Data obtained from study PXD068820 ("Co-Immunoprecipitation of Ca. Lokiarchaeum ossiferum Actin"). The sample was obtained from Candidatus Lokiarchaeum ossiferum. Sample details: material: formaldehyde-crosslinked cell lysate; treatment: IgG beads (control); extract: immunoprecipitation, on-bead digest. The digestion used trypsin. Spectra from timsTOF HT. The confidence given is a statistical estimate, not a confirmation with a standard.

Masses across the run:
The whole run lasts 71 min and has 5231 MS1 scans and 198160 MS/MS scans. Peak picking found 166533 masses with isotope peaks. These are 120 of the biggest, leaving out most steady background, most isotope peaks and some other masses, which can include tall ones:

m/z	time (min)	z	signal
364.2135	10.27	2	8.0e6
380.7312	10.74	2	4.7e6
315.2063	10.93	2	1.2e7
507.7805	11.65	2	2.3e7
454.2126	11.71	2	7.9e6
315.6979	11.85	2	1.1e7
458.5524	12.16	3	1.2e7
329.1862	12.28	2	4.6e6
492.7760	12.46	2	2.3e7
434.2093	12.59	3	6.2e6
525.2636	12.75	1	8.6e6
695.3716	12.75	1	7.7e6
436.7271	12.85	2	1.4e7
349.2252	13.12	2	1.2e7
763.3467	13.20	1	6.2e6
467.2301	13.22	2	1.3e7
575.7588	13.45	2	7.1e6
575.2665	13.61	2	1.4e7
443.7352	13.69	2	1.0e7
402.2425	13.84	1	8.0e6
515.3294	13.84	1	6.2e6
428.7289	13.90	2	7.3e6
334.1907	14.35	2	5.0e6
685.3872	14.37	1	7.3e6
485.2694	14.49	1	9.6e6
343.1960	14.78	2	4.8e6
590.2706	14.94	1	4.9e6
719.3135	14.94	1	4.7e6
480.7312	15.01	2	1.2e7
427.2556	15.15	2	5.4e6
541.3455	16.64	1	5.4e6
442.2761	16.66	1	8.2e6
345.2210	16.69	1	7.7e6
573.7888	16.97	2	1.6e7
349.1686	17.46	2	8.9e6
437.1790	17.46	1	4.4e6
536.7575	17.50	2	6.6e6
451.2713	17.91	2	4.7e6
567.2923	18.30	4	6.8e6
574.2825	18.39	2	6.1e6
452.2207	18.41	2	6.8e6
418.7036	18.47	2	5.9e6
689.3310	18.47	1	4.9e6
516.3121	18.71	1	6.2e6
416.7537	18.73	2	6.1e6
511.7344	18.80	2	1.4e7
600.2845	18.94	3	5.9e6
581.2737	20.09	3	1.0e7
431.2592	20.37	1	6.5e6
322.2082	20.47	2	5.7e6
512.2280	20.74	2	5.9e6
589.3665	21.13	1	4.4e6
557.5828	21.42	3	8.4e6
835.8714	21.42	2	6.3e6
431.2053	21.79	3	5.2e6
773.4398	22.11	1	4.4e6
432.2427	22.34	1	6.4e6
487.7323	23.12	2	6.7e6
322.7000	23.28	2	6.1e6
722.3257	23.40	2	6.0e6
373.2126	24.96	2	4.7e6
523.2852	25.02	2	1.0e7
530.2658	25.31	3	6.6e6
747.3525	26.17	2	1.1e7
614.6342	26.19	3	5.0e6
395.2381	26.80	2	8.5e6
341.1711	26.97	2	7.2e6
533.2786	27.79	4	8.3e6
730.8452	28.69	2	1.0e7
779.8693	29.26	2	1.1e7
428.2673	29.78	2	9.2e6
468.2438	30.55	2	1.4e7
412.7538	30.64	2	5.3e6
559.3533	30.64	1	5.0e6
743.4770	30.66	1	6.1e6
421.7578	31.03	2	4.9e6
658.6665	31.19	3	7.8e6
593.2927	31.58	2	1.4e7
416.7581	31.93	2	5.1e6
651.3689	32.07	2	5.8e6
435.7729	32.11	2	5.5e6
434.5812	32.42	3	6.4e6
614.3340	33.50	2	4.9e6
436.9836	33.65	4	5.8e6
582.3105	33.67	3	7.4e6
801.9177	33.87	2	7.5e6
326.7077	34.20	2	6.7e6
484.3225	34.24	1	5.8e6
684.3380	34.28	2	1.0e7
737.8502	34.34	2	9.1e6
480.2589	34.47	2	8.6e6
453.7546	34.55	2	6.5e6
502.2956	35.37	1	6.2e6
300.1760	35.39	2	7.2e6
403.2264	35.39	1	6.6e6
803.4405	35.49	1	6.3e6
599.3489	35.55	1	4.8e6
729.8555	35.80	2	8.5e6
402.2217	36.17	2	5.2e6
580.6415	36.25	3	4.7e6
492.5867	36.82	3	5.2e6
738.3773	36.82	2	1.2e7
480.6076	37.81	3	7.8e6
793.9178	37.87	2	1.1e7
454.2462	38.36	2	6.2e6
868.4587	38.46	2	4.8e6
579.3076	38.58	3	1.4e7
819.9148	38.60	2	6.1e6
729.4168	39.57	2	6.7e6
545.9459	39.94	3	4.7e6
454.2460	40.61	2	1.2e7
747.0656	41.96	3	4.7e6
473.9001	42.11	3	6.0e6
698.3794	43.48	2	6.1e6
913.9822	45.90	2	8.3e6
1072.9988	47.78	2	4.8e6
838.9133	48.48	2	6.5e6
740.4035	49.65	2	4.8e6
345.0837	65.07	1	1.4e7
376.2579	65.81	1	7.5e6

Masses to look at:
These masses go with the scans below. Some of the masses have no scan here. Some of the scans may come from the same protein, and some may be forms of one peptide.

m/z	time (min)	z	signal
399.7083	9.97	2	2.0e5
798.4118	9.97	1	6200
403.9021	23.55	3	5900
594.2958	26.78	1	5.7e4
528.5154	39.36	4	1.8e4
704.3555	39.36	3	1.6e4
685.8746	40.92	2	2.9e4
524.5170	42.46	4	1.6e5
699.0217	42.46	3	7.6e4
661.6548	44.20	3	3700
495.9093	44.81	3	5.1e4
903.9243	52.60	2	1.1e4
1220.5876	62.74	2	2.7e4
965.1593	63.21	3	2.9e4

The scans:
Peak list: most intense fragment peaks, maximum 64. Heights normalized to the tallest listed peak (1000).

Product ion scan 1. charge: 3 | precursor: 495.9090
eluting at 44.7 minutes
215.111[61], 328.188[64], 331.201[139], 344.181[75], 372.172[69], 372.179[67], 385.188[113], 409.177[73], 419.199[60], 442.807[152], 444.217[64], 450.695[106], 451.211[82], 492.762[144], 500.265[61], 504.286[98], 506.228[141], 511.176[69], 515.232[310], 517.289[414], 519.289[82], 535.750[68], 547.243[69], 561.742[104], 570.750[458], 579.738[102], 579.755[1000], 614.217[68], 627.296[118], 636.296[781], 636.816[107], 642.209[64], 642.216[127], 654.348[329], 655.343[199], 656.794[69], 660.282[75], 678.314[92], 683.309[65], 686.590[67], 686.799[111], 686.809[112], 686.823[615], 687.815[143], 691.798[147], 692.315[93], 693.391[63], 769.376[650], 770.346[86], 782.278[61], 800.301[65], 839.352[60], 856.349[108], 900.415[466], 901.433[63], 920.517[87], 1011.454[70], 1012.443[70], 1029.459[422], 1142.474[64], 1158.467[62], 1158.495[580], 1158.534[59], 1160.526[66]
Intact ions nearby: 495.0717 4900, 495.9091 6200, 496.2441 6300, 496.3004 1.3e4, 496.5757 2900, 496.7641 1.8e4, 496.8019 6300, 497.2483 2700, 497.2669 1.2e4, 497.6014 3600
Putative peptide: ITIEEMDHWGVR (0.99)
Ions assigned:
  579.755 y(9)++
  636.296 y(10)++
  769.376 y(6)
  686.823 y(11)++
  1158.495 y(9)
  900.415 y(7)
  570.750 y(9)-H2O++
  1029.459 y(8)
  517.289 y(4)
  654.348 y(5)
  515.232 y(8)++
  506.228 y(8)-H2O++
  627.296 y(10)-H2O++
  385.188 y(6)++
  678.314 y(11)-NH3++
  344.181 internal TIE
  1011.454 y(8)-H2O
  372.179 internal IEE
  500.265 y(4)-NH3

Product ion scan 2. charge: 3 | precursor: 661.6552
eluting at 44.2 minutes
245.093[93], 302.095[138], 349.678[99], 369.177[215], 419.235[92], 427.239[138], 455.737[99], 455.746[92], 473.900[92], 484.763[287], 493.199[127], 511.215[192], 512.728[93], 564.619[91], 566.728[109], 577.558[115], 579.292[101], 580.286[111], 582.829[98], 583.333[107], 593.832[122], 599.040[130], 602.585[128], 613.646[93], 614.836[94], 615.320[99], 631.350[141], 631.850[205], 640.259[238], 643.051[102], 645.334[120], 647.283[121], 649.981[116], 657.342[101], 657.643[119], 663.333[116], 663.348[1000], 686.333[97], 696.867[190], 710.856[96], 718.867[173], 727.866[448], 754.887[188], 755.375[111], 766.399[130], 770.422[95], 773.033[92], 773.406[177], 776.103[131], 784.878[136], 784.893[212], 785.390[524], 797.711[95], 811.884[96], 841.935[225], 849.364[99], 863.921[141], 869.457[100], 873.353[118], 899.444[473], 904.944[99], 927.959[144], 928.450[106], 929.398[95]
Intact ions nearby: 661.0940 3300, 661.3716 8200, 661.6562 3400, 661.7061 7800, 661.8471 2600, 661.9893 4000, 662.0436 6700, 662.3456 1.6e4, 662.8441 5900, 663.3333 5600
Putative peptide: EGDLNEPM[Oxidation]LVEHDLSIR (0.90)
Ions assigned:
  663.348 y(11)++
  727.866 y(12)++
  484.763 y(8)++
  640.259 b(6)-H2O
  784.893 y(13)++
  631.850 y(11)-CH4SO++ isotope
  511.215 b(5)-H2O
  718.867 y(12)-H2O++
  631.350 y(11)-CH4SO++
  302.095 b(3)
  869.457 y(7)

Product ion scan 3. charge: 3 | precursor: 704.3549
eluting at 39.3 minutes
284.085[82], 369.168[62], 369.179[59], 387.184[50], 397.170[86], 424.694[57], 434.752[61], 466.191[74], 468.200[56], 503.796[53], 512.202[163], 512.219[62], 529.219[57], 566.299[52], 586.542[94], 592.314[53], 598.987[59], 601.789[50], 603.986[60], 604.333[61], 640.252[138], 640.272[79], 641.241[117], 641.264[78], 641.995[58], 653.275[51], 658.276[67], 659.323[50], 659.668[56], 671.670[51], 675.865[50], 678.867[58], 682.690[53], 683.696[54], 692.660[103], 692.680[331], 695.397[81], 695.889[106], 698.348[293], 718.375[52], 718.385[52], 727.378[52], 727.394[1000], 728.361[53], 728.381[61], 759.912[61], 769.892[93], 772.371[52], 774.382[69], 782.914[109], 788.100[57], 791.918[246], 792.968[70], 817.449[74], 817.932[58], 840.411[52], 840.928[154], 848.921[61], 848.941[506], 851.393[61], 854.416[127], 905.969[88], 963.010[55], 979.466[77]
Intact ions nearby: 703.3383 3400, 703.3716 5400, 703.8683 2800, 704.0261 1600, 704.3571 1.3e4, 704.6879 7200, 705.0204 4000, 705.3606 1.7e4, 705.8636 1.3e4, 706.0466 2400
Relative to scan 2, the neutral mass is about 128.10 Da heavier. Shifted by that mass, divided by the ion's charge: that scan's y(11)++ to 727.394 (y(12)++ here), y(12)++ to 791.918 (y(13)++ here), y(13)++ to 848.941 (y(14)++ here).
Putative peptide: EGDLNEPM[Oxidation]LVEHDLSIRK (0.90)
Ions assigned:
  727.394 y(12)++
  848.941 y(14)++
  698.348 p-H2O+++
  791.918 y(13)++
  512.202 b(5)-NH3
  640.252 b(6)-H2O
  641.241 b(6)-NH3
  782.914 y(13)-H2O++
  397.170 b(4)-H2O
  284.085 b(3)-H2O
  695.397 y(12)-CH4SO++
  658.276 b(6)
  759.912 y(13)-CH4SO++
  434.752 y(7)++
  603.986 y(15)+++
  678.867 y(11)++
  529.219 b(5)
  963.010 y(16)++
  840.411 y(14)-NH3++
  718.385 y(12)-H2O++

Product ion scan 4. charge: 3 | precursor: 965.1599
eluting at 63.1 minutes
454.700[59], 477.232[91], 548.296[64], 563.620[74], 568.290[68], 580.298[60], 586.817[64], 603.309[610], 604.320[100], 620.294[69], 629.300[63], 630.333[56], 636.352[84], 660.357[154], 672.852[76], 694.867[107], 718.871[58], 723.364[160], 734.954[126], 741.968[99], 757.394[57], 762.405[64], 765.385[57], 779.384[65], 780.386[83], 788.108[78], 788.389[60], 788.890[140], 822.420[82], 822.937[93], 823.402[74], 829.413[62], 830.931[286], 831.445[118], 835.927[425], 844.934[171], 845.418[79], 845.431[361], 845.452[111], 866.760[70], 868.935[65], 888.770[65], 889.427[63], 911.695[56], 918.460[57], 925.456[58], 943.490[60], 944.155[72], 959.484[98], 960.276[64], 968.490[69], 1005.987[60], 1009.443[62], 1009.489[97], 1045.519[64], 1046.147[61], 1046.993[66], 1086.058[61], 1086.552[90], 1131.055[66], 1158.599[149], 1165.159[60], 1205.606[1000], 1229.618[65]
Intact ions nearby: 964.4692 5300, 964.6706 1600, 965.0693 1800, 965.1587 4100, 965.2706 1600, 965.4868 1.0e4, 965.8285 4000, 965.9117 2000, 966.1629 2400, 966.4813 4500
Putative peptide: VKPEEVSEFLLGC[Carbamidomethyl]SLPVGTQWAYAGR (0.90)
Ions assigned:
  1205.606 y(11)
  603.309 y(11)++
  835.927 b(15)-H2O++
  844.934 b(15)++
  723.364 y(6)
  1158.599 b(10)
  959.484 p-NH3+++
  1009.489 y(9)
  477.232 internal SEFL
  1086.552 b(20)++ isotope
  636.352 b(11)++
  779.384 b(14)-H2O++
  1045.519 b(9)
  1086.058 b(20)++
  788.389 b(14)++

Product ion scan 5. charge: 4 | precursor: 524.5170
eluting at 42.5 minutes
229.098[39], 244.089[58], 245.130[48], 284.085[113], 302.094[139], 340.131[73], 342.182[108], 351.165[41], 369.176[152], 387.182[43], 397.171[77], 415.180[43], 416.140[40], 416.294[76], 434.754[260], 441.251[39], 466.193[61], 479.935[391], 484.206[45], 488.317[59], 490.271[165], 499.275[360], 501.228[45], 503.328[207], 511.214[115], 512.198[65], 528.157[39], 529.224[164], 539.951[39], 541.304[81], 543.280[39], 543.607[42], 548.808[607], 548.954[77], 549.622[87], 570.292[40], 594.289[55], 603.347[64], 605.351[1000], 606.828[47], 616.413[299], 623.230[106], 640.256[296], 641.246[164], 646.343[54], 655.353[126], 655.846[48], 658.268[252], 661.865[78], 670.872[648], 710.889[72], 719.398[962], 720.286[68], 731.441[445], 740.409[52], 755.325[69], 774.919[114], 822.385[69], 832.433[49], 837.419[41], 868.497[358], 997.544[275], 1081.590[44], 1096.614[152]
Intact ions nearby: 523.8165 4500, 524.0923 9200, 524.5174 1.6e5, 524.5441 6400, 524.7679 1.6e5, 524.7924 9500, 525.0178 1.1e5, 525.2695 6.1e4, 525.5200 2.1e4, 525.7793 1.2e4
Compared with scan 3, this peptide measures about 16.00 Da lighter. The peaks in common include scan 3's b(5), b(6) and y(7)++. Shifted by that mass, divided by the ion's charge: scan 3's y(11)++ to 670.872, y(12)++ to 719.398.
Putative peptide: EGDLNEPMLVEHDLSIRK (0.99)
Ions assigned:
  605.351 y(10)++
  719.398 y(12)++
  670.872 y(11)++
  548.808 y(9)++
  731.441 y(6)
  479.935 y(12)+++
  499.275 y(8)++
  868.497 y(7)
  616.413 y(5)
  640.256 b(6)-H2O
  997.544 y(8)
  434.754 y(7)++
  658.268 b(6)
  503.328 y(4)
  490.271 y(8)-H2O++
  641.246 b(6)-NH3
  529.224 b(5)
  1096.614 y(9)
  511.214 b(5)-H2O
  774.919 y(13)-H2O++
  284.085 b(3)-H2O
  342.182 internal PML
  661.865 y(11)-H2O++
  397.171 b(4)-H2O
  416.294 y(3)
  710.889 y(12)-NH3++
  755.325 b(7)
  512.198 b(5)-NH3
  832.433 y(14)-NH3++
  245.130 internal ML
  501.228 a(5)
  415.180 b(4)
  570.292 internal PMLVE
  441.251 internal PMLV

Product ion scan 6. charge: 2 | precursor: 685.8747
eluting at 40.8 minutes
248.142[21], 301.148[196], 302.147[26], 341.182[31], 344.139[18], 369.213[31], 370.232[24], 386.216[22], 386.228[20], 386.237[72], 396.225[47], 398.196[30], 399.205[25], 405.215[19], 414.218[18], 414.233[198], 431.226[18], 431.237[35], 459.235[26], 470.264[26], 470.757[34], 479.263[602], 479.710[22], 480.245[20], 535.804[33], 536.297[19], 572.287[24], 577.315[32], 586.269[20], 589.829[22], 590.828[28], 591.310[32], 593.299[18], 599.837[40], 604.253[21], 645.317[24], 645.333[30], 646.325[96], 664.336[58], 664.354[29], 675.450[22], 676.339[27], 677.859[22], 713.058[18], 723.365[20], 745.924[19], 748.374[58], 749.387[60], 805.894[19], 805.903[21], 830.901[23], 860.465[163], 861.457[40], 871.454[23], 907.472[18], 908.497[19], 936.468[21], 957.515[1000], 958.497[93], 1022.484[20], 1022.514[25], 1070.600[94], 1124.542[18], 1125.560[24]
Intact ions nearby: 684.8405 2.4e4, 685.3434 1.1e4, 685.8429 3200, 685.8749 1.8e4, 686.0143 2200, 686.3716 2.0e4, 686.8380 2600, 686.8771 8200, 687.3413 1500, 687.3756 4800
Putative peptide: TAQLPPVSTPGFR (0.99)
Ions assigned:
  957.515 y(9)
  479.263 y(9)++
  414.233 b(4)
  301.148 b(3)
  860.465 y(8)
  646.325 y(6)-H2O
  1070.600 y(10)
  386.237 a(4)
  664.336 y(6)
  396.225 b(4)-H2O
  599.837 y(11)++
  470.757 y(9)-NH3++
  535.804 y(10)++
  577.315 y(5)
  591.310 b(6)-NH3
  590.828 y(11)-H2O++
  459.235 y(4)-NH3
  470.264 y(9)-H2O++

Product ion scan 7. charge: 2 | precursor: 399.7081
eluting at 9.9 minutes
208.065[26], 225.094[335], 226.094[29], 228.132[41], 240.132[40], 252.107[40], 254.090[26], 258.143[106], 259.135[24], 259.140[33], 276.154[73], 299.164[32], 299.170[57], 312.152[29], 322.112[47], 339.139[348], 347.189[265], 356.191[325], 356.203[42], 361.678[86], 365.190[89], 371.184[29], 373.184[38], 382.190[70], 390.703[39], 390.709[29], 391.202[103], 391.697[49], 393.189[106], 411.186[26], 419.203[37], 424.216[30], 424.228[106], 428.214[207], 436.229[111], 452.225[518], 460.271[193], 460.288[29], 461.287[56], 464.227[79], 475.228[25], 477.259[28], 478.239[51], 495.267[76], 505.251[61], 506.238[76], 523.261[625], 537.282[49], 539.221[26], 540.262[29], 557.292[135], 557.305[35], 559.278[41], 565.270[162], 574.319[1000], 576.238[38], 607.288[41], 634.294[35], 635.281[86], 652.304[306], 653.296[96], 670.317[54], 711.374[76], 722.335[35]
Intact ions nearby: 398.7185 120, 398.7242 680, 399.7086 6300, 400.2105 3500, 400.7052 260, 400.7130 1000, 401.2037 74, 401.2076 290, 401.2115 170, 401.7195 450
Putative peptide: SHNLAEK (0.99)
Ions assigned:
  574.319 y(5)
  523.261 b(5)
  452.225 b(4)
  339.139 b(3)
  225.094 b(2)
  356.191 y(6)++
  652.304 b(6)
  347.189 y(3)
  428.214 internal NLAE
  460.271 y(4)
  557.292 y(5)-NH3
  436.229 internal HNLA
  258.143 y(2)-H2O
  424.228 a(4)
  365.190 internal HNL
  635.281 b(6)-NH3
  711.374 y(6)
  495.267 a(5)
  506.238 b(5)-NH3
  276.154 y(2)
  505.251 b(5)-H2O
  299.170 internal NLA
  322.112 b(3)-NH3
  228.132 internal NL
  252.107 internal HN
  390.703 p-H2O++
  634.294 b(6)-H2O

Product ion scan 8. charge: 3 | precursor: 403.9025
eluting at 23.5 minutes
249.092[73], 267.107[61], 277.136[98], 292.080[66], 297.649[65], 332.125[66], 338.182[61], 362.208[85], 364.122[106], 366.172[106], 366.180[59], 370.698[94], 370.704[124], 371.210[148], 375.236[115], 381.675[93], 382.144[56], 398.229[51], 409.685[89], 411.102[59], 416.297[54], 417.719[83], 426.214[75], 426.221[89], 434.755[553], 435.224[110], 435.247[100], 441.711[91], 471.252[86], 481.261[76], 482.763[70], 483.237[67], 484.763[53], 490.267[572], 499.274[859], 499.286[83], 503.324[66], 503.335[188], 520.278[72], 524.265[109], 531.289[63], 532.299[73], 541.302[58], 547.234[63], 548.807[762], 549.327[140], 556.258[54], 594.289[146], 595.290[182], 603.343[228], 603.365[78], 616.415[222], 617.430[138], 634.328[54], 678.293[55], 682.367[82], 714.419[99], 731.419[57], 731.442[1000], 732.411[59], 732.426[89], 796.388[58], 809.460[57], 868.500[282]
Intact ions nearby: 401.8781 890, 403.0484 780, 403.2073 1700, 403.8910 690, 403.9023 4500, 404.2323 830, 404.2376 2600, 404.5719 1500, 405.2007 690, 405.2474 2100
Relative to scan 5, the neutral mass is about 885.35 Da lighter. The peaks in common include that scan's y(3), y(4), y(5), y(6), y(7), y(7)++, y(8)++ and y(9)++.
Putative peptide: LVEHDLSIRK (0.99)
Ions assigned:
  731.442 y(6)
  499.274 y(8)++
  548.807 y(9)++
  490.267 y(8)-H2O++
  434.755 y(7)++
  868.500 y(7)
  616.415 y(5)
  503.335 y(4)
  594.289 b(5)
  714.419 y(6)-NH3
  532.299 b(9)++
  297.649 b(5)++
  267.107 internal EH
  366.180 internal VEH
  416.297 y(3)
  398.229 p-NH3+++

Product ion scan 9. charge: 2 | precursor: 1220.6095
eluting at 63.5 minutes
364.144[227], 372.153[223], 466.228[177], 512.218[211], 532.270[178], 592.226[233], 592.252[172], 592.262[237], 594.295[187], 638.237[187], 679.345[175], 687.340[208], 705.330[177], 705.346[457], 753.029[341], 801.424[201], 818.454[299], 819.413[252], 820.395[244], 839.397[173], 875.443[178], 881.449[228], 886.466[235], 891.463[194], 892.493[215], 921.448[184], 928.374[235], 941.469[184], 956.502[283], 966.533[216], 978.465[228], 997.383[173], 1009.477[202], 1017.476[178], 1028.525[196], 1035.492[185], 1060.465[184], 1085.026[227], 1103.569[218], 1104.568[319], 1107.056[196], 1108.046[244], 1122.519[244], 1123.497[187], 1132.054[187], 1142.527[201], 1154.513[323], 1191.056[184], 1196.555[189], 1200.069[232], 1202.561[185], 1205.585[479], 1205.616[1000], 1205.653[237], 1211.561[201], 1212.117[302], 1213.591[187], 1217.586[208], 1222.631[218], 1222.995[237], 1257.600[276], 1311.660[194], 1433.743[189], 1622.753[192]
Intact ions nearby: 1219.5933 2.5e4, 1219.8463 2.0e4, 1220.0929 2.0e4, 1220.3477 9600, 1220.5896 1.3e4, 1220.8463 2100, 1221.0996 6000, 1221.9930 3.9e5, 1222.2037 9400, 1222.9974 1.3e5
Relative to scan 4, this peptide measures about 453.25 Da lighter. Shared peaks include that scan's y(9) and y(11). Shifted by that mass: scan 4's b(9) to 592.262 (b(5) here), b(10) to 705.346 (b(6) here).
Putative peptide: EVSEFLLGC[Carbamidomethyl]SLPVGTQWAYAGR (0.80); other (0.20)
Ions assigned:
  1205.616 y(11)
  705.346 b(6)
  1122.519 b(10)
  592.262 b(5)
  687.340 b(6)-H2O
  1217.586 b(11)-H2O
  1009.477 y(9)
  1622.753 y(15)
  594.295 y(11)-H2O++
  1035.492 b(9)
  875.443 b(8)
  1017.476 b(9)-H2O

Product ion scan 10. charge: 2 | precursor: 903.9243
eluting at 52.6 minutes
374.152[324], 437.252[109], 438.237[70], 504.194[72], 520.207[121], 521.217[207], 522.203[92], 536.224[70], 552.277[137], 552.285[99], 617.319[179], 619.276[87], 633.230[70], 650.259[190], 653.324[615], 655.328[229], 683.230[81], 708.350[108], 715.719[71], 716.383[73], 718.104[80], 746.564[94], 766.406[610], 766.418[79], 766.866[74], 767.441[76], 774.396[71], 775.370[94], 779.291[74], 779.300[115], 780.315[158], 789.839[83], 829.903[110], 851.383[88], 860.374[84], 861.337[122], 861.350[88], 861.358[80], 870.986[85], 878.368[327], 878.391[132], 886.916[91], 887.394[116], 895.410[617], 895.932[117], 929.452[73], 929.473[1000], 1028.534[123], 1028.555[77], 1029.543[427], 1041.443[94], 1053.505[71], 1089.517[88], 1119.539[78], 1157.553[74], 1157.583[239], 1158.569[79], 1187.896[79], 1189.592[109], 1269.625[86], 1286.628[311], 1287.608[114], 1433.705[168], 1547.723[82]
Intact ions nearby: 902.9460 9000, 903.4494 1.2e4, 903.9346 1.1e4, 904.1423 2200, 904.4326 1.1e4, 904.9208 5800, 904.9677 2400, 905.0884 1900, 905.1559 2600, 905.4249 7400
Putative peptide: MQNFEEVYLTDYVR (0.99)
Ions assigned:
  929.473 y(7)
  895.410 p-NH3++
  653.324 y(5)
  766.406 y(6)
  878.368 b(7)
  374.152 b(3)
  1286.628 y(10)
  1157.583 y(9)
  521.217 b(4)
  650.259 b(5)
  1433.705 y(11)
  552.277 y(4)
  1028.534 y(8)
  520.207 internal NFEE
  779.300 b(6)
  437.252 y(3)
  708.350 y(11)-H2O++
  1041.443 b(8)
  861.350 b(7)-NH3
  1547.723 y(12)
  504.194 b(4)-NH3
  633.230 b(5)-NH3

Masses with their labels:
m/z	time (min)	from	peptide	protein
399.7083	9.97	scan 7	SHNLAEK	3-ketoacyl-CoA thiolase (A0ABY6HRC0)
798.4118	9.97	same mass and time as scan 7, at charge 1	SHNLAEK	3-ketoacyl-CoA thiolase (A0ABY6HRC0)
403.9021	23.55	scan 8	LVEHDLSIRK	3-ketoacyl-CoA thiolase (A0ABY6HRC0)
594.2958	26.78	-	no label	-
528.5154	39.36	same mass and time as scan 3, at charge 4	EGDLNEPM[Oxidation]LVEHDLSIRK	3-ketoacyl-CoA thiolase (A0ABY6HRC0)
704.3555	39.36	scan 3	EGDLNEPM[Oxidation]LVEHDLSIRK	3-ketoacyl-CoA thiolase (A0ABY6HRC0)
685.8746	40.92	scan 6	TAQLPPVSTPGFR	3-ketoacyl-CoA thiolase (A0ABY6HRC0)
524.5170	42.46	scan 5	EGDLNEPMLVEHDLSIRK	3-ketoacyl-CoA thiolase (A0ABY6HRC0)
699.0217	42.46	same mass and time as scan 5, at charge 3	EGDLNEPMLVEHDLSIRK	3-ketoacyl-CoA thiolase (A0ABY6HRC0)
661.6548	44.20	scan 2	EGDLNEPM[Oxidation]LVEHDLSIR	3-ketoacyl-CoA thiolase (A0ABY6HRC0)
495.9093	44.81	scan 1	ITIEEMDHWGVR	3-ketoacyl-CoA thiolase (A0ABY6HRC0)
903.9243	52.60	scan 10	MQNFEEVYLTDYVR	3-ketoacyl-CoA thiolase (A0ABY6HRC0)
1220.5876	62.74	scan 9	EVSEFLLGC[Carbamidomethyl]SLPVGTQWAYAGR (uncertain)	3-ketoacyl-CoA thiolase (A0ABY6HRC0), if the peptide is right
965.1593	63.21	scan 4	VKPEEVSEFLLGC[Carbamidomethyl]SLPVGTQWAYAGR	3-ketoacyl-CoA thiolase (A0ABY6HRC0)

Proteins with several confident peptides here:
- Scans 1, 2, 3, 4, 5, 6, 7, 8 and 10: 8 peptides of 3-ketoacyl-CoA thiolase (NEF87_001314, A0ABY6HRC0). These scans cover residues 1-14, 55-80, 187-205, 224-241 and 248-260 of its 437 residues. Scan 9 may belong here too.